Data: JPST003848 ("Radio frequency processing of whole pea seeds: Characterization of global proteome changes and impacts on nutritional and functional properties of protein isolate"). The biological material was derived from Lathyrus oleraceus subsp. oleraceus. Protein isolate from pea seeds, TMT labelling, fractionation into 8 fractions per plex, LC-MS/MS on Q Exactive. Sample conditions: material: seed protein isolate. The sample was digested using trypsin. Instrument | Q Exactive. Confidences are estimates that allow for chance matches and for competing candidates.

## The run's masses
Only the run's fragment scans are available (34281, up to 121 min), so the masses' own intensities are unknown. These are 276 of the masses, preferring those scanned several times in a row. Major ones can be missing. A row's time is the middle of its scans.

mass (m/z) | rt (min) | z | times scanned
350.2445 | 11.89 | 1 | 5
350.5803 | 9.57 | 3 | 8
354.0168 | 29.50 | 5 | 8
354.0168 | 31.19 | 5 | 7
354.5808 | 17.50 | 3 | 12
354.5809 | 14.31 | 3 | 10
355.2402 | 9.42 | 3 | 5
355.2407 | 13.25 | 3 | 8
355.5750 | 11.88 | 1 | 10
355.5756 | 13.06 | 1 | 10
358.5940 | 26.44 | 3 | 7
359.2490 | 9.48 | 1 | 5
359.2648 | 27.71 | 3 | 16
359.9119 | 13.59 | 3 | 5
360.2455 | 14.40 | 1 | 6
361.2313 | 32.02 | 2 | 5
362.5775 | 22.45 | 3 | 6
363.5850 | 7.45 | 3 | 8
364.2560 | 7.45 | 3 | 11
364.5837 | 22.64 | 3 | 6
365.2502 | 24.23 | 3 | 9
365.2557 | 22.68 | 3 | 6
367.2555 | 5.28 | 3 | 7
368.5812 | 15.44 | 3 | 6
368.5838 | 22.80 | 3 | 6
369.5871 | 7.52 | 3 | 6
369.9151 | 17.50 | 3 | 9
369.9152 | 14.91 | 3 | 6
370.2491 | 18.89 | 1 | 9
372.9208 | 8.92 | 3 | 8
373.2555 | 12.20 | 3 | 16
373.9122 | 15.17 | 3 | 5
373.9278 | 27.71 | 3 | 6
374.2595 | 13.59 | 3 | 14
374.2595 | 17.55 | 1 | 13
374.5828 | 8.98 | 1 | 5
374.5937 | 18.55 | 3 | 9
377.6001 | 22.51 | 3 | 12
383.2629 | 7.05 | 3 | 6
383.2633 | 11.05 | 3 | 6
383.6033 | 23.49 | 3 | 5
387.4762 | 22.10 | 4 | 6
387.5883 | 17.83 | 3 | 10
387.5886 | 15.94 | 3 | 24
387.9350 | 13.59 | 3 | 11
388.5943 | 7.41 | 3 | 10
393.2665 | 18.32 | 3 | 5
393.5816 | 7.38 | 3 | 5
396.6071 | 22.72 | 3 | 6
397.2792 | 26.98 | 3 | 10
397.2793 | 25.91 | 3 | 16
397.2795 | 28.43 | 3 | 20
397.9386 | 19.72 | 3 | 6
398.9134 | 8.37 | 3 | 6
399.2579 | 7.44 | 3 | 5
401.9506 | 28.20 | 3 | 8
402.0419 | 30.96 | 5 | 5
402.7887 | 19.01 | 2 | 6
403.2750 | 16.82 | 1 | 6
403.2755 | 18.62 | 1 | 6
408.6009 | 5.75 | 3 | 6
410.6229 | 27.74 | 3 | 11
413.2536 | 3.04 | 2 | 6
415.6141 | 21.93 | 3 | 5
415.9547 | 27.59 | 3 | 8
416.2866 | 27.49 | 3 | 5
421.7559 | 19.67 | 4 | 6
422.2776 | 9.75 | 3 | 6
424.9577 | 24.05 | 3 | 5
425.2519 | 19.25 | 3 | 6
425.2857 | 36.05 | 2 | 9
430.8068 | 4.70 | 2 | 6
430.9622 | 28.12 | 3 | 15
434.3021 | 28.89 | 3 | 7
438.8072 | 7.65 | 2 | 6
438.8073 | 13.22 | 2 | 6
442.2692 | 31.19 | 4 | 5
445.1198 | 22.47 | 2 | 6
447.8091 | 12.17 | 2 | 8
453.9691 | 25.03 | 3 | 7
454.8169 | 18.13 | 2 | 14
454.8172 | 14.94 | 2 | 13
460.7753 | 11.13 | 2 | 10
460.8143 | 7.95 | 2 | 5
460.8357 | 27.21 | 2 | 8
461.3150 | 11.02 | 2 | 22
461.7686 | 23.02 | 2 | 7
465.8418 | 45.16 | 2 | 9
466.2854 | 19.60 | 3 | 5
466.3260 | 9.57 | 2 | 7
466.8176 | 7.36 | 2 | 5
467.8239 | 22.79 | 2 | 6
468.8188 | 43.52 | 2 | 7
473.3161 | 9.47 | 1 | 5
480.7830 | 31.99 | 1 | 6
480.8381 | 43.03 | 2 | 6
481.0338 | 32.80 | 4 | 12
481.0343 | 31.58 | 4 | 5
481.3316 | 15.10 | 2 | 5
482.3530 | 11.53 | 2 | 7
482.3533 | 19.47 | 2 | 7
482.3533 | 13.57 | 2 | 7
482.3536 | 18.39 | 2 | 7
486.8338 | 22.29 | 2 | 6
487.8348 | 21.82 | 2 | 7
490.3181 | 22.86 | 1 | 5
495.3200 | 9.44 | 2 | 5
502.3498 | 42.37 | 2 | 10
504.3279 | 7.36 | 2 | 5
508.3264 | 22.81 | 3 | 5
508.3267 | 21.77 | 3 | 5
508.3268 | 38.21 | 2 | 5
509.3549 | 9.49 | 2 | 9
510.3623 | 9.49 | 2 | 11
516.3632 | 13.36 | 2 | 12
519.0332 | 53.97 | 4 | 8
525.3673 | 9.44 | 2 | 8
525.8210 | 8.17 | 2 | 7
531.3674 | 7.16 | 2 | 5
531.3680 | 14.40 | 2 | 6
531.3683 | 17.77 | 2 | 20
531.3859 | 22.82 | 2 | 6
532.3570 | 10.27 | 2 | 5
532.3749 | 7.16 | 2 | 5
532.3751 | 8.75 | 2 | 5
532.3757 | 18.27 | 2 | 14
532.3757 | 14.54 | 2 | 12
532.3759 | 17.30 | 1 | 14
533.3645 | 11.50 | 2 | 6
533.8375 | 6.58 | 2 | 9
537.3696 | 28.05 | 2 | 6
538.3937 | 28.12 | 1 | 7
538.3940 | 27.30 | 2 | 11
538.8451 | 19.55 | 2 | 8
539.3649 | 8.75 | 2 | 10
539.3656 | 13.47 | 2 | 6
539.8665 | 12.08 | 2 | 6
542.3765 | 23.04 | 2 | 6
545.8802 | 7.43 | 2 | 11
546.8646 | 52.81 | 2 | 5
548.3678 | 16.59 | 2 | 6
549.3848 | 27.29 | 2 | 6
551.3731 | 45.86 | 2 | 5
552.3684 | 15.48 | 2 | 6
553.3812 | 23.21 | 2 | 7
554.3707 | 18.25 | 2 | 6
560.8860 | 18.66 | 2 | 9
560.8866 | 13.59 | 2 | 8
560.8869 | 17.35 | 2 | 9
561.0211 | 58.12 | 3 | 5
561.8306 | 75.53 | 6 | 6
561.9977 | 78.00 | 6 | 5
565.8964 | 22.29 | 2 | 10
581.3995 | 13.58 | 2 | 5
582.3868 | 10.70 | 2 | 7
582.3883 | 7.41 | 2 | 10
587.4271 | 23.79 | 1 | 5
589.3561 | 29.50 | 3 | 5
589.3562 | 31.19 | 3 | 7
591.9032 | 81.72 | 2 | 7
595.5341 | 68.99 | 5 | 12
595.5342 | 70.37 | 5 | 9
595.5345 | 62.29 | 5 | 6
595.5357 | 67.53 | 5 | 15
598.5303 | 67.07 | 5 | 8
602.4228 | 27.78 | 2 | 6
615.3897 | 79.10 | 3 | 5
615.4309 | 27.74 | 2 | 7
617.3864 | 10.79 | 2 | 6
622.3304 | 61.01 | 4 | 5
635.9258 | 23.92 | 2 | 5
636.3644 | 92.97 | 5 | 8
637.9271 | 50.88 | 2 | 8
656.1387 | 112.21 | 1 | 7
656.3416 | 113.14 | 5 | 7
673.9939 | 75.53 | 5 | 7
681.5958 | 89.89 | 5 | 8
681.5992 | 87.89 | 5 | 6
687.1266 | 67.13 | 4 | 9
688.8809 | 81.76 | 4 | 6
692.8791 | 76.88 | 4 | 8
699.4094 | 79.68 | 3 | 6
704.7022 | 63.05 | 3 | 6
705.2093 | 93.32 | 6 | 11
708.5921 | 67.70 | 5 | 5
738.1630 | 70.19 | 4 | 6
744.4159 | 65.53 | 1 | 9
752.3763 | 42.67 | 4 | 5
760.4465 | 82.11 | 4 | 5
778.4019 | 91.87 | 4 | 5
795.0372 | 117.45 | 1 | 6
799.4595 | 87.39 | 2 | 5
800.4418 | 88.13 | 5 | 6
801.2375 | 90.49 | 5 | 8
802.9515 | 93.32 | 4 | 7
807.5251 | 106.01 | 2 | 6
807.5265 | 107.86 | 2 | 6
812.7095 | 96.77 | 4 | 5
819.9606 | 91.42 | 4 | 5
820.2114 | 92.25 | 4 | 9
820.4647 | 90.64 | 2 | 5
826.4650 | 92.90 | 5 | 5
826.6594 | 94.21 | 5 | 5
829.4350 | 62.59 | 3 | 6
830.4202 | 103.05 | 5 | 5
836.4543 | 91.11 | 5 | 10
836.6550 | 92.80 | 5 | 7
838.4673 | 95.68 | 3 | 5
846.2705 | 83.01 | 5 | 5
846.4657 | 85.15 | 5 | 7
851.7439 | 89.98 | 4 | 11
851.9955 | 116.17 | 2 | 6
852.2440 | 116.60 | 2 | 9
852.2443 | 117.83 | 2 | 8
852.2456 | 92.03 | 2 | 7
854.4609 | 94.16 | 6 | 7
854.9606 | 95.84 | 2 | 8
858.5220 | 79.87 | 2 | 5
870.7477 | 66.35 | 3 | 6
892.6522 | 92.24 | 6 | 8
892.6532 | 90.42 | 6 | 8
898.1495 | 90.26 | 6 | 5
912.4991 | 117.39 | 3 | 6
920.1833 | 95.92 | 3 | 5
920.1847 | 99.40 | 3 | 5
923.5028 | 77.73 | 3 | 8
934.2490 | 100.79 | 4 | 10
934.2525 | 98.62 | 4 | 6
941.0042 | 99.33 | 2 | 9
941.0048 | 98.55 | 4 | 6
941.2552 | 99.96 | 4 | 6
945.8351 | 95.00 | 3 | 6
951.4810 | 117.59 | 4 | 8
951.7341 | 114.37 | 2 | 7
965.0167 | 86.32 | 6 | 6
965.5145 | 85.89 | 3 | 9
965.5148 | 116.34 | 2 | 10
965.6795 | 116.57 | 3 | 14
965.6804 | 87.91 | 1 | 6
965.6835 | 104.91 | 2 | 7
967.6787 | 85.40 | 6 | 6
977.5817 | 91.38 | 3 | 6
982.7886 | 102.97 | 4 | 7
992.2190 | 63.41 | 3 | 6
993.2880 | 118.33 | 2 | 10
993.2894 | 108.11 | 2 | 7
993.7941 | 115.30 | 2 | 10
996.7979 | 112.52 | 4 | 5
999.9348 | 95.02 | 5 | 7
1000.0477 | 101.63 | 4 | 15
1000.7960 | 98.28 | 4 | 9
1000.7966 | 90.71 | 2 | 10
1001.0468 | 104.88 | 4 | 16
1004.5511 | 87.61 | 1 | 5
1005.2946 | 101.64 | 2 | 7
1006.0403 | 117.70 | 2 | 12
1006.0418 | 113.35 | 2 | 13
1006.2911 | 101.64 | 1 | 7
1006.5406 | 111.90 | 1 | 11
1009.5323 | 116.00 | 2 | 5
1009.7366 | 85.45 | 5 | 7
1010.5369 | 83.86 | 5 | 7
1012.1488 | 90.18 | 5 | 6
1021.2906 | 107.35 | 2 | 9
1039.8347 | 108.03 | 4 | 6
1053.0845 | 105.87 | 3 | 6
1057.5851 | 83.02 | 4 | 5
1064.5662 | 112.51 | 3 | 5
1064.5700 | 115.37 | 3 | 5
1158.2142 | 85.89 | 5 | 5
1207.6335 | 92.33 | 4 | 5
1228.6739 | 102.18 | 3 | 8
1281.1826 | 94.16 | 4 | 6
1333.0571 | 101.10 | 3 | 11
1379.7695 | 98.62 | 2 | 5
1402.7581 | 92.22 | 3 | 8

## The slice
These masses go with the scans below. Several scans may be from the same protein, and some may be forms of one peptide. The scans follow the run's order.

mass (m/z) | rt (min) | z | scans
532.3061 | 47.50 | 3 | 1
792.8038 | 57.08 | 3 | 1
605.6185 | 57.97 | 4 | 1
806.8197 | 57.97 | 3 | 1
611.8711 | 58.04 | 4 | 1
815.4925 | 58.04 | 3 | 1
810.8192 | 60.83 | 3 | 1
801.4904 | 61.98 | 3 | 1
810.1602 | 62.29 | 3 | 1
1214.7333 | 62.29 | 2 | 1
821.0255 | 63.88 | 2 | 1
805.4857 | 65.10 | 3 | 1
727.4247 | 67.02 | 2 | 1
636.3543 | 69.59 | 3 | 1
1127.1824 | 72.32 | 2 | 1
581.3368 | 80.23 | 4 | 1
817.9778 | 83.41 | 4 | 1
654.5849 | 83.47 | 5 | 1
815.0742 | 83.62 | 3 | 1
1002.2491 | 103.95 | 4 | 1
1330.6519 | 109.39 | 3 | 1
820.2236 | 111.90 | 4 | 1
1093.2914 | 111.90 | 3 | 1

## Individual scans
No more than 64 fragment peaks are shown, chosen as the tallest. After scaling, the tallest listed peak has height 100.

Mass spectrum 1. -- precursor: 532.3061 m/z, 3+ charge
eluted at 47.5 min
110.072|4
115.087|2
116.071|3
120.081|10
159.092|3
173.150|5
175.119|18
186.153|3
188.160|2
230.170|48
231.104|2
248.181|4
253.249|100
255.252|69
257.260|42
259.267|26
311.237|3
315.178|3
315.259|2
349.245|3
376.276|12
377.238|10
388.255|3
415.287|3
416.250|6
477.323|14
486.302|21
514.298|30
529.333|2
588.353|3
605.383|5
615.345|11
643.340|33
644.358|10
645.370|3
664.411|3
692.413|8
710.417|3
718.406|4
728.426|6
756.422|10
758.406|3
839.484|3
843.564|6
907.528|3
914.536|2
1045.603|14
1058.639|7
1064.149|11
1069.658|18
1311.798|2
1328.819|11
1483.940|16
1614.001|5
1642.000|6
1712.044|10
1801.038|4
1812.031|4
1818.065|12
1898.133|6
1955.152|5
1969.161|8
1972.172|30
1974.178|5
Proposed sequence: [TMT6plex]-FHELFSQTK[TMT6plex]
Reliability: firm
Also possible: none close
Protein: Clathrin heavy chain (KIW84_021066, A0A9D4Y8V1)
Ion assignments: y1 (376.28), y2 (477.32), y3 (605.38), y4 (692.41), y5 (839.48), b1 (377.24), b2 (514.30), b3 (643.34), b4 (756.42), y3-NH3 (588.35), a1 (349.25), a2 (486.30), a3 (615.35), a4 (728.43), imm. H (110.07), imm. F (120.08), intact tag (230.17)

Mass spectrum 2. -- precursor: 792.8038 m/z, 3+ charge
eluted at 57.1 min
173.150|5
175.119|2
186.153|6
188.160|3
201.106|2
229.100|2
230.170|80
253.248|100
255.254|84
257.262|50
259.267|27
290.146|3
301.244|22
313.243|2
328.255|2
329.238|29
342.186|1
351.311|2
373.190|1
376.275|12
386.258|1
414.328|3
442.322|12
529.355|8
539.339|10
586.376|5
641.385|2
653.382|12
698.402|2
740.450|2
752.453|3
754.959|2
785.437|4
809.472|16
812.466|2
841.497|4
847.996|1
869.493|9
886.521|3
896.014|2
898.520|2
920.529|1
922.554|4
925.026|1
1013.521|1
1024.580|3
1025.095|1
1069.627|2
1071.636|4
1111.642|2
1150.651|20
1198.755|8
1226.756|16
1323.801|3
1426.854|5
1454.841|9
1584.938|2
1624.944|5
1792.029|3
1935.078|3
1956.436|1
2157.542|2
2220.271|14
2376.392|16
Proposed sequence: [TMT6plex]-VISGPGEK[TMT6plex]PMIGVNYK[TMT6plex]
Reliability: firm
Also possible: none close
Protein: a variant or close relative of Heat shock protein hsp70 (hsp70, Q40980)
Ion assignments: y1 (376.28), y2 (539.34), y3 (653.38), y4 (752.45), y5 (809.47), y6 (922.55), y8 (1150.65), y12^2 (896.01), y14 (1935.08), y15^2 (1024.58), b1 (329.24), b2 (442.32), b3 (529.36), b4 (586.38), b6 (740.45), b7 (869.49), b8 (1226.76), b9 (1323.80), b10 (1454.84), b12 (1624.94), a1 (301.24), a2 (414.33), a7 (841.50), a8 (1198.76), a10 (1426.85), p (2376.39), int. PMI (342.19), int. PGEK[TMT6plex] (641.39), intact tag (230.17)

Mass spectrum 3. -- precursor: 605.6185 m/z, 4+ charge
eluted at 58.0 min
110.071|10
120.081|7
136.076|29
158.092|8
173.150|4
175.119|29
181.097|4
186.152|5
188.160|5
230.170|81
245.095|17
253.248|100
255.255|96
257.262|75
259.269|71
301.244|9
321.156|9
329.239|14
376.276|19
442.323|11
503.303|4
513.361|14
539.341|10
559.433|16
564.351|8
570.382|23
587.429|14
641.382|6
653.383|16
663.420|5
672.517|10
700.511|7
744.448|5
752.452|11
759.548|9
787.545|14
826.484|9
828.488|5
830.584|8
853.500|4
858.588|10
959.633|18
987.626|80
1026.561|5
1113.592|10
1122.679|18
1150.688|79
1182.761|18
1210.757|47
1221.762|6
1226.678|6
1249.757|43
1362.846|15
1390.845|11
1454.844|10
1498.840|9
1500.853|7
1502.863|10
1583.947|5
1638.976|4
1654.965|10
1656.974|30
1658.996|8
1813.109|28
Proposed sequence: [TMT6plex]-VIAGPGEK[TMT6plex]PM[Oxidation]IVVNYK[TMT6plex] via the M+1 peak
Reliability: good
Also possible: [TMT6plex]-VIAGPGEK[TMT6plex]P[Oxidation]MIVVNYK[TMT6plex] via the M+1 peak, speculative
The peaks do not settle the modification site.
Protein: a variant or close relative of Heat shock protein hsp70 (hsp70, Q40980)
Ion assignments under the best match: y1 (376.28), y2 (539.34), y3 (653.38), y4 (752.45), b1 (329.24), b2 (442.32), b3 (513.36), b4 (570.38), b7 (853.50), b8 (1210.76), b10 (1454.84), b10-CH4SO (1390.85), a1 (301.24), a8 (1182.76), imm. Y (136.08), intact tag (230.17)

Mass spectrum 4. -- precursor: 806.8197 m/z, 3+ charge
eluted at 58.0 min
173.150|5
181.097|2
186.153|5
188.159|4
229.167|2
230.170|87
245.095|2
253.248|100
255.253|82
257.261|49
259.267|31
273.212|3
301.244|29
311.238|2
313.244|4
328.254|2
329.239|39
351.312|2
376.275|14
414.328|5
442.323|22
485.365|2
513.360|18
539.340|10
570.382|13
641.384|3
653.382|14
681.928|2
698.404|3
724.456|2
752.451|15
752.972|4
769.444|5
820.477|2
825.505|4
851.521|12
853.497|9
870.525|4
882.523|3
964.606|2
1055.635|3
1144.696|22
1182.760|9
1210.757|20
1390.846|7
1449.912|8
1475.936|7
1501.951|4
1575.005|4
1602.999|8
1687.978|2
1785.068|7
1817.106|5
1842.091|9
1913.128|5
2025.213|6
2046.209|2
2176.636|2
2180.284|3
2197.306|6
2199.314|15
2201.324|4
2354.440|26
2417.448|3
Proposed sequence: [TMT6plex]-VIAGPGEK[TMT6plex]PM[Oxidation]IVVNYK[TMT6plex]
Reliability: firm
Also possible: none close
Protein: a variant or close relative of Heat shock protein hsp70 (hsp70, Q40980)
Ion assignments: y1 (376.28), y2 (539.34), y3 (653.38), y4 (752.45), y5 (851.52), y6 (964.61), b1 (329.24), b2 (442.32), b3 (513.36), b4 (570.38), b6 (724.46), b7 (853.50), b8 (1210.76), y8-CH4SO (1144.70), y9-CH4SO (1501.95), y12-CH4SO (1785.07), y13-CH4SO (1842.09), y14-CH4SO (1913.13), b10-CH4SO (1390.85), b12-CH4SO (1603.00), a1 (301.24), a2 (414.33), a3 (485.37), a7 (825.51), a8 (1182.76), int. PGEK[TMT6plex] (641.38), intact tag (230.17)

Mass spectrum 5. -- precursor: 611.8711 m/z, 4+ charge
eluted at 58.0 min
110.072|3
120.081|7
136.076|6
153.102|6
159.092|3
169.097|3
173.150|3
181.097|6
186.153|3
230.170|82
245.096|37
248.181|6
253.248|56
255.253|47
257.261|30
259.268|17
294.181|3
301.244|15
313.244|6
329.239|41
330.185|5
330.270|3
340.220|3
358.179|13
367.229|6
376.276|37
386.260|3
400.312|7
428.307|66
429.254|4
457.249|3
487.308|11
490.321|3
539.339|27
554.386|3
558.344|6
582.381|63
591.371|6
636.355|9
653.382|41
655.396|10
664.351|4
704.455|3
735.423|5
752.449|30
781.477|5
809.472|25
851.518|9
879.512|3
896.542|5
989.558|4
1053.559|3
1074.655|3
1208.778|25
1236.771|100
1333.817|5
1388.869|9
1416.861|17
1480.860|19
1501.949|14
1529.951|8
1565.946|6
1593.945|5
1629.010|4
Proposed sequence: [TMT6plex]-VVPGPAEK[TMT6plex]PM[Oxidation]IVVNYK[TMT6plex]
Reliability: firm
Also possible: none close
Protein: Heat shock protein hsp70 (hsp70, Q40980)
Ion assignments: y1 (376.28), y2 (539.34), y3 (653.38), y4 (752.45), y5 (851.52), y9 (1565.95), b1 (329.24), b2 (428.31), b4 (582.38), b7 (879.51), b8 (1236.77), b9 (1333.82), b10 (1480.86), b11 (1593.95), b13^2 (896.54), y3-NH3 (636.36), y4-NH3 (735.42), y9-CH4SO (1501.95), b10-CH4SO (1416.86), b11-CH4SO (1529.95), b12-CH4SO (1629.01), a1 (301.24), a2 (400.31), a4 (554.39), a8 (1208.78), int. PA (169.10), int. PM[Oxidation] (245.10), int. PM[Oxidation]I (358.18), int. PM[Oxidation]IV (457.25), int. EK[TMT6plex] (487.31), int. AEK[TMT6plex] (558.34), int. PAEK[TMT6plex] (655.40), int. PGPAEK[TMT6plex] (809.47), imm. Y (136.08), intact tag (230.17)

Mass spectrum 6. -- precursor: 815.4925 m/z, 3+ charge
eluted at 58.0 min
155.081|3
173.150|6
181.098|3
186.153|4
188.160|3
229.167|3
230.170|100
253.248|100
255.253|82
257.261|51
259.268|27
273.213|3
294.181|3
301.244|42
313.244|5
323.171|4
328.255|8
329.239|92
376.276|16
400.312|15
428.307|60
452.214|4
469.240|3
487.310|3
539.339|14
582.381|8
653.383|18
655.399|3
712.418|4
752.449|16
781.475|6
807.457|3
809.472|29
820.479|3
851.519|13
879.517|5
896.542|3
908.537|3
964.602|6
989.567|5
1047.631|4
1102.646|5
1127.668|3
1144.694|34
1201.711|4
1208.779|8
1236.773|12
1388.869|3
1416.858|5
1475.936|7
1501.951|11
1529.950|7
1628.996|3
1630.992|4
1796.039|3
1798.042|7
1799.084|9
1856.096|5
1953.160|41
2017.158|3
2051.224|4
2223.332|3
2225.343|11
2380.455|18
Same neutral mass as scan 5, in a different charge state and at about the same time. Shared peaks include that scan's b7, b8, b13^2, y1, y2, y3, y4 and y5.
Proposed sequence: [TMT6plex]-VVPGPAEK[TMT6plex]PM[Oxidation]IVVNYK[TMT6plex]
Reliability: firm
Also possible: none close
Protein: Heat shock protein hsp70 (hsp70, Q40980)
Ion assignments: y1 (376.28), y2 (539.34), y3 (653.38), y4 (752.45), y5 (851.52), y6 (964.60), y14 (2017.16), b1 (329.24), b2 (428.31), b4 (582.38), b7 (879.52), b8 (1236.77), b13^2 (896.54), y8-CH4SO (1144.69), y9-CH4SO (1501.95), y10-CH4SO (1630.99), y12-CH4SO (1799.08), y13-CH4SO (1856.10), y14-CH4SO (1953.16), b10-CH4SO (1416.86), b11-CH4SO (1529.95), a1 (301.24), a2 (400.31), a8 (1208.78), int. PGPA (323.17), int. PGPAE (452.21), int. PAEK[TMT6plex] (655.40), int. PGPAEK[TMT6plex] (809.47), intact tag (230.17)

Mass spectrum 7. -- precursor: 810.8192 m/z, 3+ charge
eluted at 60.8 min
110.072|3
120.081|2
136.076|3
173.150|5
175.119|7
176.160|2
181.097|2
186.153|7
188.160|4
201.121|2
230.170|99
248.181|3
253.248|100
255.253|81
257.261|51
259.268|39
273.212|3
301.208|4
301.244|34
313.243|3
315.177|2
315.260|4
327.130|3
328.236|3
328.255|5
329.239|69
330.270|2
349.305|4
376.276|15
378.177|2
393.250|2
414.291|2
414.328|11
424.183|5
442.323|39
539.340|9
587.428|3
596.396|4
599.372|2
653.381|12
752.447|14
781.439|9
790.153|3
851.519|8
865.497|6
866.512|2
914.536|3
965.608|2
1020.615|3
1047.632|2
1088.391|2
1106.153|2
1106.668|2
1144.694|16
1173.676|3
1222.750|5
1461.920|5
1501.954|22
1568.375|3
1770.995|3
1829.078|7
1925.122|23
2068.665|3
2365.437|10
Proposed sequence: [TMT6plex]-VIPGPGDK[TMT6plex]PM[Oxidation]IVVNYK[TMT6plex]
Reliability: firm
Also possible: none close
Protein: a variant or close relative of Heat shock protein hsp70 (hsp70, Q40980)
Ion assignments: y1 (376.28), y2 (539.34), y3 (653.38), y4 (752.45), y5 (851.52), b1 (329.24), b2 (442.32), b4 (596.40), b7 (865.50), b8 (1222.75), y7-CH4SO (1047.63), y8-CH4SO (1144.69), y9-CH4SO (1501.95), y14-CH4SO (1925.12), a1 (301.24), a2 (414.33), int. GPGD (327.13), int. PGPGD (424.18), int. PGPGDK[TMT6plex] (781.44), imm. Y (136.08), intact tag (230.17)

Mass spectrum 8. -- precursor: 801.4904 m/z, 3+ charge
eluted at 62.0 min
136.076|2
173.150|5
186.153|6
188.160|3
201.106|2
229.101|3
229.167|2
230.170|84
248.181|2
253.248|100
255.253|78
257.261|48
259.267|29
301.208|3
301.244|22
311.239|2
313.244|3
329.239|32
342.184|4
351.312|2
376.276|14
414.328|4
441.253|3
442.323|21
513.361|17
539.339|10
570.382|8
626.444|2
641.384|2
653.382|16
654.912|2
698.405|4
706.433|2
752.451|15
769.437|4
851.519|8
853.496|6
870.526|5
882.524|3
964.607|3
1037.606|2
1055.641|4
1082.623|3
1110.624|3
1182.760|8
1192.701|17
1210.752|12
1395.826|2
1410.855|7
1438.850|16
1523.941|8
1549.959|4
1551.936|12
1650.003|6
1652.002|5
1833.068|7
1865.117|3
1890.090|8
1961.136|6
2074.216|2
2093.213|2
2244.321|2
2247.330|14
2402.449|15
Against scan 4, the neutral mass is about 15.99 Da lighter. Recurring here: scan 4's b7, b8, y1, y2, y3, y4, y5 and y6.
Proposed sequence: [TMT6plex]-VIAGPGEK[TMT6plex]PMIVVNYK[TMT6plex]
Reliability: firm
Also possible: none close
Protein: a variant or close relative of Heat shock protein hsp70 (hsp70, Q40980)
Ion assignments: y1 (376.28), y2 (539.34), y3 (653.38), y4 (752.45), y5 (851.52), y6 (964.61), y8 (1192.70), y9 (1549.96), y12 (1833.07), y13 (1890.09), y14 (1961.14), y15 (2074.22), y15^2 (1037.61), b1 (329.24), b2 (442.32), b3 (513.36), b4 (570.38), b7 (853.50), b8 (1210.75), b10 (1438.85), b11 (1551.94), a1 (301.24), a2 (414.33), a8 (1182.76), a10 (1410.86), a11 (1523.94), p (2402.45), int. PMI (342.18), int. PMIV (441.25), int. PGEK[TMT6plex] (641.38), imm. Y (136.08), intact tag (230.17)

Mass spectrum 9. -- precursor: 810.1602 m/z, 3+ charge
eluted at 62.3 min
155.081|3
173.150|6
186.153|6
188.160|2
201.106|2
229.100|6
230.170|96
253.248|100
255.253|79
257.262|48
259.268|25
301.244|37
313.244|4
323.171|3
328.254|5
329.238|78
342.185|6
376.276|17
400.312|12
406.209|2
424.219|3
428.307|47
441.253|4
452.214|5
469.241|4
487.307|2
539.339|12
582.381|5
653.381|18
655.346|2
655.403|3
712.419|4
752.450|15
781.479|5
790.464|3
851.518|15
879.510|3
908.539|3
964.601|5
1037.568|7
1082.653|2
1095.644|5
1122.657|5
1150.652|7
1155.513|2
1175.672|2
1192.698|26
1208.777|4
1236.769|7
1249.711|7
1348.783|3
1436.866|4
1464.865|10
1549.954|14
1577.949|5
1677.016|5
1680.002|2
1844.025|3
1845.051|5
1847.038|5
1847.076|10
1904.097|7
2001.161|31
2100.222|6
Relative to scan 5, the neutral mass is about 16.00 Da lighter. Recurring here: that scan's b4, b7, b8, y1, y2, y3, y4 and y5. Moved by the same mass: scan 5's b10 to 1464.87, b11 to 1577.95, y9 to 1549.95.
Proposed sequence: [TMT6plex]-VVPGPAEK[TMT6plex]PMIVVNYK[TMT6plex]
Reliability: firm
Also possible: none close
Protein: Heat shock protein hsp70 (hsp70, Q40980)
Ion assignments: y1 (376.28), y2 (539.34), y3 (653.38), y4 (752.45), y5 (851.52), y6 (964.60), y7 (1095.64), y8 (1192.70), y9 (1549.95), y12 (1847.08), y13 (1904.10), y14 (2001.16), y15 (2100.22), b1 (329.24), b2 (428.31), b4 (582.38), b7 (879.51), b8 (1236.77), b10 (1464.87), b11 (1577.95), b12 (1677.02), y8-NH3 (1175.67), a1 (301.24), a2 (400.31), a8 (1208.78), a10 (1436.87), int. PG (155.08), int. PM-CO (201.11), int. PM (229.10), int. PGPA (323.17), int. PMI (342.19), int. PMIV (441.25), int. PGPAE (452.21), int. EK[TMT6plex] (487.31), intact tag (230.17)

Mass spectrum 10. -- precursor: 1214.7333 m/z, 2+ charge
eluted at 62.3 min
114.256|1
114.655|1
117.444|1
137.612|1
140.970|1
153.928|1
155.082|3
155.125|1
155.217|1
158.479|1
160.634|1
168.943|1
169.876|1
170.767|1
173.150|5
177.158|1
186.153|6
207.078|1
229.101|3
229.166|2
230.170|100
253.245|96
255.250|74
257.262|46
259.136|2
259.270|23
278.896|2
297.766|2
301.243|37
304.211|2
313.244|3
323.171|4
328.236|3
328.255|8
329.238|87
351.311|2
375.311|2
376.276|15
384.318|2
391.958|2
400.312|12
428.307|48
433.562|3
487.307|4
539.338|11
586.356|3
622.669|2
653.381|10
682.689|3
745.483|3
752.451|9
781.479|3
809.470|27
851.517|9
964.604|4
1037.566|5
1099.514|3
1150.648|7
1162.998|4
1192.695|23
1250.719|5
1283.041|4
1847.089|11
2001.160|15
The same neutral mass as scan 9, at another charge and at about the same time. Recurring here: scan 9's y2, y3, y4, y5, y6, y8, y12 and y14.
Proposed sequence: [TMT6plex]-VVPGPAEK[TMT6plex]PMIVVNYK[TMT6plex]
Reliability: firm
Also possible: none close
Protein: Heat shock protein hsp70 (hsp70, Q40980)
Ion assignments: y1 (376.28), y2 (539.34), y3 (653.38), y4 (752.45), y5 (851.52), y6 (964.60), y8 (1192.70), y12 (1847.09), y14 (2001.16), b1 (329.24), b2 (428.31), a1 (301.24), a2 (400.31), int. PGPA (323.17), int. K[TMT6plex]PM (586.36), int. PGPAEK[TMT6plex] (809.47), intact tag (230.17)

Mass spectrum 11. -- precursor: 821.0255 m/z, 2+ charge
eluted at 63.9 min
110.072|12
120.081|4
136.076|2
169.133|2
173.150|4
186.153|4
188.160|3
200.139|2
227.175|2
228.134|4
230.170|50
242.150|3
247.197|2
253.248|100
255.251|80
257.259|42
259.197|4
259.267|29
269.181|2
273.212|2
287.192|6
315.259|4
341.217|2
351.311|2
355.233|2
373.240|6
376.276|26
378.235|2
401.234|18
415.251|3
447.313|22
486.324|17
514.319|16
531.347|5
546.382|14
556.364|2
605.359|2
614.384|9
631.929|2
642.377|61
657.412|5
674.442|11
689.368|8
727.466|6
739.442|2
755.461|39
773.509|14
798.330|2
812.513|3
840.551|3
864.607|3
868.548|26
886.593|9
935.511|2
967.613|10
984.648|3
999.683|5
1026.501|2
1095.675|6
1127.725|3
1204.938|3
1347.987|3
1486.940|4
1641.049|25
Proposed sequence: [TMT6plex]-GNLQIIVQVAK[TMT6plex]
Reliability: firm
Also possible: none close
Protein: Clathrin heavy chain (KIW84_021066, A0A9D4Y8V1)
Ion assignments: y1 (376.28), y2 (447.31), y3 (546.38), y4 (674.44), y5 (773.51), y6 (886.59), y7 (999.68), y8 (1127.73), b1 (287.19), b2 (401.23), b3 (514.32), b4 (642.38), b5 (755.46), b6 (868.55), b7 (967.61), b8 (1095.68), y4-NH3 (657.41), a1 (259.20), a2 (373.24), a3 (486.32), a4 (614.38), a5 (727.47), a6 (840.55), p-NH3^2 (812.51), p (1641.05), int. NL-CO (200.14), int. II (227.18), int. NL (228.13), int. LQ (242.15), int. IVQ (341.22), int. LQI (355.23), intact tag (230.17)

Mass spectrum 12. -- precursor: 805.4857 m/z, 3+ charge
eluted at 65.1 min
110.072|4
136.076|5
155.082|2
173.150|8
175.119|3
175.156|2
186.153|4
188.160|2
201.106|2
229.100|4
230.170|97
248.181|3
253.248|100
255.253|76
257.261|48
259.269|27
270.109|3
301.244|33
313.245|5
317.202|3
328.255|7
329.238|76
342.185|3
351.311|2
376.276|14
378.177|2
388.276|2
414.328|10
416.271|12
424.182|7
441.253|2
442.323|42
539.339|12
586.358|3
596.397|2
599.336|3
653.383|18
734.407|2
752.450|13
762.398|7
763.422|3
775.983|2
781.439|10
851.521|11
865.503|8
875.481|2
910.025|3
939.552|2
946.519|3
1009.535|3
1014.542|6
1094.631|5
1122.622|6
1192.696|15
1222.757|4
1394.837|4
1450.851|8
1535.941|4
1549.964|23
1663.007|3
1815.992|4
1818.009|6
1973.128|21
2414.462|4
Compared with scan 7, the neutral mass is about 16.00 Da lighter. Recurring here: that scan's b4, b7, b8, y1, y2, y3, y4 and y5.
Proposed sequence: [TMT6plex]-VIPGPGDK[TMT6plex]PMIVVNYK[TMT6plex]
Reliability: firm
Also possible: none close
Protein: a variant or close relative of Heat shock protein hsp70 (hsp70, Q40980)
Ion assignments: y1 (376.28), y2 (539.34), y3 (653.38), y4 (752.45), y5 (851.52), y8 (1192.70), y9 (1549.96), y12^2 (910.03), y14 (1973.13), b1 (329.24), b2 (442.32), b4 (596.40), b7 (865.50), b8 (1222.76), b10 (1450.85), b12 (1663.01), a1 (301.24), a2 (414.33), int. PGD (270.11), int. PMI (342.19), int. PGPGD (424.18), int. PMIV (441.25), int. K[TMT6plex]PM (586.36), int. PGPGDK[TMT6plex] (781.44), imm. Y (136.08), intact tag (230.17)
Another precursor seems to contribute: [TMT6plex]-GGGPTYLAIQSQPPGSVMGTLR, 3+, precursor 806.10. Ions: y1 (175.12), b5 (599.34), b6 (762.40), b7 (875.48), b8 (946.52), y10 (1014.54)

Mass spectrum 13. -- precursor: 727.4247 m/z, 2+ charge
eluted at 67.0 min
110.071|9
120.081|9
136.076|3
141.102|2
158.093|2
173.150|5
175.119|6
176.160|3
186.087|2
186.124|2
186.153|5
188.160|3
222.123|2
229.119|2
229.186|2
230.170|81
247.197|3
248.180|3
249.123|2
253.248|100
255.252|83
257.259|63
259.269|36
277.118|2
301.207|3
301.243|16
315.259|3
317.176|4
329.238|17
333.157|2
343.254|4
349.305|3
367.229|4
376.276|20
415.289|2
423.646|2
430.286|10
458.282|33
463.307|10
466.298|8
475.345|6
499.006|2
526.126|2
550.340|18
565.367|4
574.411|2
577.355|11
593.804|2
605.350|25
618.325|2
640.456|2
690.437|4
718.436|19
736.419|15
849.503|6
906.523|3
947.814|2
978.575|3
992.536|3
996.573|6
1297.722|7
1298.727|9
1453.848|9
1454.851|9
Proposed sequence: [TMT6plex]-VEFLWSSK[TMT6plex]
Reliability: firm
Also possible: none close
Protein: tyrosine--tRNA ligase (KIW84_062807, A0A9D4W5Z1)
Ion assignments: y1 (376.28), y2 (463.31), y3 (550.34), y4 (736.42), y5 (849.50), y6 (996.57), b1 (329.24), b2 (458.28), b3 (605.35), b4 (718.44), a1 (301.24), a2 (430.29), a3 (577.36), a4 (690.44), p (1453.85), imm. F (120.08), intact tag (230.17), p M+1 (1454.85)

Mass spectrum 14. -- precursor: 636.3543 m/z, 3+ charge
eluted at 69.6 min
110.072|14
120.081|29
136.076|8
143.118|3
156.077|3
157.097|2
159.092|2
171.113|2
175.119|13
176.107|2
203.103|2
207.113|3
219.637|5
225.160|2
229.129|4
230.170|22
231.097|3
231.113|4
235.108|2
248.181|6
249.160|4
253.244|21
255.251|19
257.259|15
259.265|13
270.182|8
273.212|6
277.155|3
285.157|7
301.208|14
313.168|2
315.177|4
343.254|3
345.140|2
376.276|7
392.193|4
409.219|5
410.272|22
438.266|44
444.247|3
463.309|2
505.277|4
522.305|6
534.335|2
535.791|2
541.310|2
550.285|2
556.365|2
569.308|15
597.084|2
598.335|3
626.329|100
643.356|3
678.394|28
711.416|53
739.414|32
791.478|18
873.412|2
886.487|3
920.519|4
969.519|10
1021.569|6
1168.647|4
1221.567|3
Proposed sequence: [TMT6plex]-AHMGIFTELGVLYAR
Reliability: firm
Also possible: none close
Protein: Clathrin heavy chain (KIW84_021066, A0A9D4Y8V1)
Ion assignments: y1 (175.12), y3 (409.22), y4 (522.31), y6 (678.39), y7 (791.48), y8 (920.52), y9 (1021.57), y10 (1168.65), b1 (301.21), b2 (438.27), b2^2 (219.64), b3 (569.31), b3^2 (285.16), b4 (626.33), b5 (739.41), b6 (886.49), y2-NH3 (229.13), y3-NH3 (392.19), y4-NH3 (505.28), b7-H2O (969.52), a1 (273.21), a2 (410.27), a3 (541.31), a4 (598.34), a5 (711.42), int. GI-CO (143.12), int. GV (157.10), int. GI (171.11), int. TE-CO (203.10), int. YA-CO (207.11), int. TE (231.10), int. YA (235.11), int. LY-CO (249.16), int. LGV (270.18), int. LY (277.16), imm. H (110.07), imm. F (120.08), imm. Y (136.08), intact tag (230.17)

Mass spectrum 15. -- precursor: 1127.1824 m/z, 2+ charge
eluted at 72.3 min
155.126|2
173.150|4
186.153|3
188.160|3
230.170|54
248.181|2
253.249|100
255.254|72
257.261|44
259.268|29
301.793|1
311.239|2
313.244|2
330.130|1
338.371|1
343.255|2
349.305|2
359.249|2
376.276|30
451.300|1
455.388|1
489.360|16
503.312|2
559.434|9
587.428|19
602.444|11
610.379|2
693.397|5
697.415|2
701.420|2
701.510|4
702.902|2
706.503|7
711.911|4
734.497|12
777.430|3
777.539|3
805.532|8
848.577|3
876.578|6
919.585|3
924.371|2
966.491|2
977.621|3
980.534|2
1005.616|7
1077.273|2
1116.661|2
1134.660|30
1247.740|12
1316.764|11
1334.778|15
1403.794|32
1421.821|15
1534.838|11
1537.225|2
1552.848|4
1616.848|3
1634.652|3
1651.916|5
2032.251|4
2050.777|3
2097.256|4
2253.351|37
Proposed sequence: [TMT6plex]-K[TMT6plex]FAAEEISSMVLIK[TMT6plex]
Reliability: firm
Also possible: none close
Protein: Heat shock protein hsp70 (hsp70, Q40980)
Ion assignments: y1 (376.28), y2 (489.36), y3 (602.44), y4 (701.51), y6 (919.59), b1 (587.43), b2 (734.50), b3 (805.53), b4 (876.58), b5 (1005.62), b6 (1134.66), b7 (1247.74), b8 (1334.78), b10 (1552.85), b11 (1651.92), y1-NH3 (359.25), b8-H2O (1316.76), b9-H2O (1403.79), b10-H2O (1534.84), a1 (559.43), a2 (706.50), a3 (777.54), a4 (848.58), a5 (977.62), p (2253.35), int. AEE (330.13), intact tag (230.17)

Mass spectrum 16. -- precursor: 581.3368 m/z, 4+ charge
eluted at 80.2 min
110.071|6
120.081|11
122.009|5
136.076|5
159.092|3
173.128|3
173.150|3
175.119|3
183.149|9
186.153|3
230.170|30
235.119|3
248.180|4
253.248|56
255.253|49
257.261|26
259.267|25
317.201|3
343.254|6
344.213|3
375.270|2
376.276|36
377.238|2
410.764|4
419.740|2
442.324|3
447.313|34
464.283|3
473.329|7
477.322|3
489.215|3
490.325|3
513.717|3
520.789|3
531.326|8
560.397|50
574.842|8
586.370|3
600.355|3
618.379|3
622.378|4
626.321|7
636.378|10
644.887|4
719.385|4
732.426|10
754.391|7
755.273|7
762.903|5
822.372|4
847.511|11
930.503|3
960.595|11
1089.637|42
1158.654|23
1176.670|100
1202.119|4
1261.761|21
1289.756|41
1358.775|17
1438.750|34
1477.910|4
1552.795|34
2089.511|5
Proposed sequence: [+229.1629]-MK[+229.1629]ELESLC[+45.9877]NPIIAK[+229.1629]
Reliability: good
Also possible: none close
Protein: a variant or close relative of Heat shock protein hsp70 (hsp70, Q40980)
Ion assignments: y1 (376.28), y2 (447.31), y3 (560.40), b3 (847.51), b4 (960.60), b5 (1089.64), b6 (1176.67), b7 (1289.76), b8 (1438.75), b9 (1552.80), b6-H2O (1158.65), b7-H2O^2 (636.38), a7 (1261.76), intact tag (230.17)

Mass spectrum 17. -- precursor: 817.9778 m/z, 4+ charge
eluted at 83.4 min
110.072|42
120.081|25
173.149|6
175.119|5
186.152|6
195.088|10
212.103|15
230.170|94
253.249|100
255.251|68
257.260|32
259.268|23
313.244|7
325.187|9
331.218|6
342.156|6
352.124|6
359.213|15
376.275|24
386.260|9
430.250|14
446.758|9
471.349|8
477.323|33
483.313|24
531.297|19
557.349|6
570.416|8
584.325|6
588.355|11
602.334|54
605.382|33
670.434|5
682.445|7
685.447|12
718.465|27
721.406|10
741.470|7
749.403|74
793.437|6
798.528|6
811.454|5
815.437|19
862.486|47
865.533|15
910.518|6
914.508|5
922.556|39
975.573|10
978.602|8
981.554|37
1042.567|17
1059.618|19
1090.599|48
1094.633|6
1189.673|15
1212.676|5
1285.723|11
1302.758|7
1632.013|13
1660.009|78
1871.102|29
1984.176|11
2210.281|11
Proposed sequence: [TMT6plex]-EATAFLLDVLK[TMT6plex]PNLPEHGFLQTK[TMT6plex]
Reliability: firm
Also possible: none close
Protein: Clathrin heavy chain (KIW84_021066, A0A9D4Y8V1)
Ion assignments: y1 (376.28), y2 (477.32), y3 (605.38), y4 (718.47), y5 (865.53), y6 (922.56), y7 (1059.62), b1 (359.21), b2 (430.25), b3 (531.30), b4 (602.33), b5 (749.40), b6 (862.49), b7 (975.57), b8 (1090.60), b9 (1189.67), b10 (1302.76), b11 (1660.01), b13 (1871.10), b14 (1984.18), b16 (2210.28), y3-NH3 (588.36), b4-H2O (584.33), a1 (331.22), a5 (721.41), a11 (1632.01), int. HG (195.09), int. PN (212.10), int. PNL (325.19), int. HGF (342.16), int. LK[TMT6plex] (471.35), int. VLK[TMT6plex] (570.42), int. LK[TMT6plex]PN (682.45), int. DVLK[TMT6plex] (685.45), imm. H (110.07), imm. F (120.08), intact tag (230.17)

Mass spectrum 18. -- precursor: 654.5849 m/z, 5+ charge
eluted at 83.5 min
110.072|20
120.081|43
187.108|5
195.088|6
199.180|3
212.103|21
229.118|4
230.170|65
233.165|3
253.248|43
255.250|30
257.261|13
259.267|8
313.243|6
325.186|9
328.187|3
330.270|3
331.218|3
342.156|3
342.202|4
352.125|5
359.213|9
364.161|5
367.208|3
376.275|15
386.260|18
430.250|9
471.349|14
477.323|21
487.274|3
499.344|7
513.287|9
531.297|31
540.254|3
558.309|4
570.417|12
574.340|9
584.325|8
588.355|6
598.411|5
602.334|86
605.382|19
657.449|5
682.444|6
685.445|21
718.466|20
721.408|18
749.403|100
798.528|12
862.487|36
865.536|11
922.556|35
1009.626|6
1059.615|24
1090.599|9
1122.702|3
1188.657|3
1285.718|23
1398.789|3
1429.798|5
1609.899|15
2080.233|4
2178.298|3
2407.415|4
The same neutral mass as scan 17, at another charge and at about the same time. The peaks in common include scan 17's b8, y1, y2, y3, y4, y5, y6 and y7.
Proposed sequence: [TMT6plex]-EATAFLLDVLK[TMT6plex]PNLPEHGFLQTK[TMT6plex]
Reliability: firm
Also possible: none close
Protein: Clathrin heavy chain (KIW84_021066, A0A9D4Y8V1)
Ion assignments: y1 (376.28), y2 (477.32), y3 (605.38), y4 (718.47), y5 (865.54), y6 (922.56), y7 (1059.62), y8 (1188.66), y9 (1285.72), y10 (1398.79), y12 (1609.90), y14 (2080.23), y17 (2407.42), b1 (359.21), b2 (430.25), b3 (531.30), b4 (602.33), b5 (749.40), b6 (862.49), b8 (1090.60), y3-NH3 (588.36), b3-H2O (513.29), b4-H2O (584.33), a1 (331.22), a4 (574.34), a5 (721.41), int. HG (195.09), int. PN (212.10), int. LD (229.12), int. PNL (325.19), int. LDV (328.19), int. HGF (342.16), int. LLD (342.20), int. PEH (364.16), int. LK[TMT6plex] (471.35), int. VLK[TMT6plex] (570.42), int. LK[TMT6plex]PN (682.44), int. DVLK[TMT6plex] (685.45), imm. H (110.07), imm. F (120.08), intact tag (230.17)

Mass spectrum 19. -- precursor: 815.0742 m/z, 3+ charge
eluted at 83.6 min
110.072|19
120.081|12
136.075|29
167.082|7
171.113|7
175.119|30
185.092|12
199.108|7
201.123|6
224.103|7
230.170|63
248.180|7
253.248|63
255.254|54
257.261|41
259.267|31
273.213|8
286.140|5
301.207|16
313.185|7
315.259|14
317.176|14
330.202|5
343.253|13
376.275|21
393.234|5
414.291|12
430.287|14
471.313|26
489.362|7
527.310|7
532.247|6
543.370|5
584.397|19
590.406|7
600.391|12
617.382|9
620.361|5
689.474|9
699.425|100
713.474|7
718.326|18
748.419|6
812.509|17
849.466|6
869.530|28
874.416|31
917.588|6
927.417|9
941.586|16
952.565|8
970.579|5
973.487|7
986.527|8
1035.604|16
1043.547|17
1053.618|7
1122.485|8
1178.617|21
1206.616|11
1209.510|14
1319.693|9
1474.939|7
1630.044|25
Proposed sequence: [+229.1629]-AIGIDLGTTYSC[+45.9877]VGVWQNDR
Reliability: good
Also possible: none close
Protein: Heat shock protein hsp70 (hsp70, Q40980)
Ion assignments: y1 (175.12), y4 (532.25), y5 (718.33), y7 (874.42), y8 (973.49), y9 (1122.49), y10 (1209.51), b1 (301.21), b2 (414.29), b3 (471.31), b4 (584.40), b5 (699.43), b6 (812.51), b7 (869.53), b8 (970.58), b8-H2O (952.57), b9-H2O (1053.62), a1 (273.21), int. GID (286.14), imm. Y (136.08), intact tag (230.17)

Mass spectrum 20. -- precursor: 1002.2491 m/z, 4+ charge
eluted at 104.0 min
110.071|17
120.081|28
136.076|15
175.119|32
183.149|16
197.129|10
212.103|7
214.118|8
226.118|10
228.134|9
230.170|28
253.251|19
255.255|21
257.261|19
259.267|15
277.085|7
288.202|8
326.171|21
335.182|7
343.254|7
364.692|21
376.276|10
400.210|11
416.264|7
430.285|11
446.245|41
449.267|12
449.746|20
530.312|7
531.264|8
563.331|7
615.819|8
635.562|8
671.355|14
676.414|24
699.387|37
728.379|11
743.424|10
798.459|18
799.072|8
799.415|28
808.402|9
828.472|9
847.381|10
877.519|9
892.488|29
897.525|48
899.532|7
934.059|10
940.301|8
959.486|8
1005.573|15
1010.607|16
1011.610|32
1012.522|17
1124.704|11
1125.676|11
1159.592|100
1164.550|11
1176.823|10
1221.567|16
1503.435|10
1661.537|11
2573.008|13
Proposed sequence: [TMT6plex]-TDPQGAVNFALM[Oxidation]MSQMEGGSPIDYNTITDLFLQR
Reliability: speculative
Also possible: [TMT6plex]-TDPQGAVNFALMM[Oxidation]SQMEGGSPIDYNTITDLFLQR, speculative; [TMT6plex]-TDPQGAVNFALMMSQM[Oxidation]EGGSPIDYNTITDLFLQR, speculative
The peaks do not settle the modification site.
Protein: Clathrin heavy chain (KIW84_021066, A0A9D4Y8V1)
Ion assignments under the best match: y1 (175.12), y3 (416.26), y4 (563.33), y5 (676.41), y7 (892.49), y8 (1005.57), b2 (446.25), b4 (671.36), b5 (728.38), b6 (799.42), b8 (1012.52), b9 (1159.59), int. GAV (228.13), int. PID (326.17), imm. F (120.08), imm. Y (136.08), intact tag (230.17)

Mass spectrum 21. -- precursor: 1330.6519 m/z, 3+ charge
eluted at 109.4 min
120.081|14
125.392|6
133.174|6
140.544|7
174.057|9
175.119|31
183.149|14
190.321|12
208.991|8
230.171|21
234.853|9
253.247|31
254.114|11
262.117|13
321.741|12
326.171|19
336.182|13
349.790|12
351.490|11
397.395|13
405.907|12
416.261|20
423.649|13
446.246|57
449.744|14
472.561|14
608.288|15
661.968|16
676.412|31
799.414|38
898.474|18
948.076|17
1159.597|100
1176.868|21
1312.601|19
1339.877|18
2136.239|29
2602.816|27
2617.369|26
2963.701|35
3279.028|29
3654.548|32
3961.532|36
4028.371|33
Proposed sequence: [TMT6plex]-TDPQGAVNFALMMSQMEGGSPIDYNTITDLFLQR
Reliability: tentative
Also possible: none close
Protein: Clathrin heavy chain (KIW84_021066, A0A9D4Y8V1), if the peptide is right
Ion assignments: y1 (175.12), y3 (416.26), y5 (676.41), b2 (446.25), b6 (799.41), b7 (898.47), b9 (1159.60), int. PID (326.17), imm. F (120.08), intact tag (230.17)

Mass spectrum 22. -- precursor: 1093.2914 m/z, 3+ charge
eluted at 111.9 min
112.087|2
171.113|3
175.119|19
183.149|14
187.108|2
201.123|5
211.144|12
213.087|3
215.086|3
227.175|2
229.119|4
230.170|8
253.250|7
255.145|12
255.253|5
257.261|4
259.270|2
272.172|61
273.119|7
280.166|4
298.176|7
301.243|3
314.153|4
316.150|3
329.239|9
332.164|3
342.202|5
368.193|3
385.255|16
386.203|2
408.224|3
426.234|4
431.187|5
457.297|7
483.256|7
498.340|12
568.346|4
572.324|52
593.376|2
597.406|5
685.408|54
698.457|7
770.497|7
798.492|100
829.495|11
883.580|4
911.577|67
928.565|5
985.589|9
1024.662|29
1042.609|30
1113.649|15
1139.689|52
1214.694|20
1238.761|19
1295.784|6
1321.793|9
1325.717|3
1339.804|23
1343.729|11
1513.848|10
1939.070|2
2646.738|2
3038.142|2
Proposed sequence: [TMT6plex]-VQDLLLLDVTPLSQGLETAGGVMTVLIPR
Reliability: firm
Also possible: none close
Protein: a variant or close relative of Heat shock protein hsp70 (hsp70, Q40980)
Ion assignments: y1 (175.12), y2 (272.17), y3 (385.26), y4 (498.34), y5 (597.41), y6 (698.46), y7 (829.50), y8 (928.57), y9 (985.59), y10 (1042.61), y11 (1113.65), y12 (1214.69), y13 (1343.73), y15 (1513.85), y19 (1939.07), b1 (329.24), b2 (457.30), b3 (572.32), b4 (685.41), b5 (798.49), b6 (911.58), b7 (1024.66), b8 (1139.69), b9 (1238.76), b10 (1339.80), y2-NH3 (255.15), y13-H2O (1325.72), b10-H2O (1321.79), a1 (301.24), a5 (770.50), a6 (883.58), int. GL (171.11), int. PL-CO (183.15), int. VT (201.12), int. PL (211.14), int. LL (227.18), int. DL (229.12), int. SQG (273.12), int. VTP-H2O (280.17), int. VTP (298.18), int. VMT-H2O (314.15), int. DVT (316.15), int. VMT (332.16), int. DLL (342.20), int. LSQG (386.20), int. PLSQ (426.23), int. PLSQG (483.26), imm. R-NH3 (112.09), intact tag (230.17)

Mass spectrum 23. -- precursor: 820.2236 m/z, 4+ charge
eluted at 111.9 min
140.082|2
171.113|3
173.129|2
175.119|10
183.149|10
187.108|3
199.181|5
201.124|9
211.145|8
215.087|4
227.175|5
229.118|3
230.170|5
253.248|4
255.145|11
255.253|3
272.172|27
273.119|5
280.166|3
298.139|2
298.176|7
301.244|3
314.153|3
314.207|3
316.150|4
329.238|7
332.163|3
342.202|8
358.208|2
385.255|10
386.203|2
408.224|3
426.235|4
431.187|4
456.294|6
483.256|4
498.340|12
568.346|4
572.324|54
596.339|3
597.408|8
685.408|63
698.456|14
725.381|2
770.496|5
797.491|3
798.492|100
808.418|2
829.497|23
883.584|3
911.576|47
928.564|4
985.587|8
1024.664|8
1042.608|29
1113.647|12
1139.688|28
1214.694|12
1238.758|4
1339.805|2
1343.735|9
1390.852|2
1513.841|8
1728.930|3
The same neutral mass as scan 22, in a different charge state and at about the same time. Shared peaks include scan 22's y7, y8, y9, y10, y11, y12, y13 and y15.
Proposed sequence: [TMT6plex]-VQDLLLLDVTPLSQGLETAGGVMTVLIPR
Reliability: firm
Also possible: none close
Protein: a variant or close relative of Heat shock protein hsp70 (hsp70, Q40980)
Ion assignments: y1 (175.12), y2 (272.17), y3 (385.26), y4 (498.34), y5 (597.41), y6 (698.46), y7 (829.50), y8 (928.56), y9 (985.59), y10 (1042.61), y11 (1113.65), y12 (1214.69), y13 (1343.74), y15 (1513.84), y17 (1728.93), b1 (329.24), b3 (572.32), b4 (685.41), b5 (798.49), b6 (911.58), b7 (1024.66), b8 (1139.69), b9 (1238.76), b10 (1339.81), y2-NH3 (255.15), a1 (301.24), a5 (770.50), a6 (883.58), int. GL (171.11), int. VT-CO (173.13), int. PL-CO (183.15), int. LL-CO (199.18), int. VT (201.12), int. PL (211.15), int. LL (227.18), int. DL (229.12), int. SQG (273.12), int. VTP-H2O (280.17), int. DVT-H2O (298.14), int. VTP (298.18), int. VMT-H2O (314.15), int. TVL (314.21), int. DVT (316.15), int. VMT (332.16), int. DLL (342.20), int. LSQG (386.20), int. PLSQ (426.24), int. PLSQG (483.26), int. PLSQGL (596.34), intact tag (230.17)

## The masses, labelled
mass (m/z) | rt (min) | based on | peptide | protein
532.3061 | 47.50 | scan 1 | [TMT6plex]-FHELFSQTK[TMT6plex] | Clathrin heavy chain (A0A9D4Y8V1)
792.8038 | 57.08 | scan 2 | [TMT6plex]-VISGPGEK[TMT6plex]PMIGVNYK[TMT6plex] | a variant or close relative of hsp70
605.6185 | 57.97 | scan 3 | [TMT6plex]-VIAGPGEK[TMT6plex]PM[Oxidation]IVVNYK[TMT6plex] via the M+1 peak (site uncertain) | a variant or close relative of hsp70
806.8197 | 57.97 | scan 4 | [TMT6plex]-VIAGPGEK[TMT6plex]PM[Oxidation]IVVNYK[TMT6plex] | a variant or close relative of hsp70
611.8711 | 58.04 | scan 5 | [TMT6plex]-VVPGPAEK[TMT6plex]PM[Oxidation]IVVNYK[TMT6plex] | hsp70
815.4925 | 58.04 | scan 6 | [TMT6plex]-VVPGPAEK[TMT6plex]PM[Oxidation]IVVNYK[TMT6plex] | hsp70
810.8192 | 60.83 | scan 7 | [TMT6plex]-VIPGPGDK[TMT6plex]PM[Oxidation]IVVNYK[TMT6plex] | a variant or close relative of hsp70
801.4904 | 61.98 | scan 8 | [TMT6plex]-VIAGPGEK[TMT6plex]PMIVVNYK[TMT6plex] | a variant or close relative of hsp70
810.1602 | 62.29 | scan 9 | [TMT6plex]-VVPGPAEK[TMT6plex]PMIVVNYK[TMT6plex] | hsp70
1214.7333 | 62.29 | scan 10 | [TMT6plex]-VVPGPAEK[TMT6plex]PMIVVNYK[TMT6plex] | hsp70
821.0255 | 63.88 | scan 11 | [TMT6plex]-GNLQIIVQVAK[TMT6plex] | Clathrin heavy chain (A0A9D4Y8V1)
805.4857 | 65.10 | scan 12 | [TMT6plex]-VIPGPGDK[TMT6plex]PMIVVNYK[TMT6plex] | a variant or close relative of hsp70
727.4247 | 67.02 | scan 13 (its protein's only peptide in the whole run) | [TMT6plex]-VEFLWSSK[TMT6plex] | tyrosine--tRNA ligase (A0A9D4W5Z1) (rests on one peptide)
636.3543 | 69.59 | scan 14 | [TMT6plex]-AHMGIFTELGVLYAR | Clathrin heavy chain (A0A9D4Y8V1)
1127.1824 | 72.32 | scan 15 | [TMT6plex]-K[TMT6plex]FAAEEISSMVLIK[TMT6plex] | hsp70
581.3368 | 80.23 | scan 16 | [+229.1629]-MK[+229.1629]ELESLC[+45.9877]NPIIAK[+229.1629] | a variant or close relative of hsp70
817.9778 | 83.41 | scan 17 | [TMT6plex]-EATAFLLDVLK[TMT6plex]PNLPEHGFLQTK[TMT6plex] | Clathrin heavy chain (A0A9D4Y8V1)
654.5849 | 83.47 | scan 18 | [TMT6plex]-EATAFLLDVLK[TMT6plex]PNLPEHGFLQTK[TMT6plex] | Clathrin heavy chain (A0A9D4Y8V1)
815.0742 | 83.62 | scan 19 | [+229.1629]-AIGIDLGTTYSC[+45.9877]VGVWQNDR | hsp70
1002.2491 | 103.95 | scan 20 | [TMT6plex]-TDPQGAVNFALM[Oxidation]MSQMEGGSPIDYNTITDLFLQR (site uncertain) | Clathrin heavy chain (A0A9D4Y8V1)
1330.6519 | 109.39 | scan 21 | [TMT6plex]-TDPQGAVNFALMMSQMEGGSPIDYNTITDLFLQR (uncertain) | Clathrin heavy chain (A0A9D4Y8V1), if the peptide is right
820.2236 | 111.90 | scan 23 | [TMT6plex]-VQDLLLLDVTPLSQGLETAGGVMTVLIPR | a variant or close relative of hsp70
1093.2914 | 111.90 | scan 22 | [TMT6plex]-VQDLLLLDVTPLSQGLETAGGVMTVLIPR | a variant or close relative of hsp70

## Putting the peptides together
- Scans 1, 11, 14, 17, 18 and 20: 5 peptides of Clathrin heavy chain (KIW84_021066, A0A9D4Y8V1). These scans cover residues 380-388, 536-569, 574-596, 690-700 and 1325-1339 of its 1703 residues. Scan 21 may belong here too.
- Scans 2, 3, 4, 5, 6, 7, 8, 9, 10, 12, 15, 16, 19, 22 and 23: 8 peptides of Heat shock protein hsp70 (hsp70, Q40980) or of its close relatives.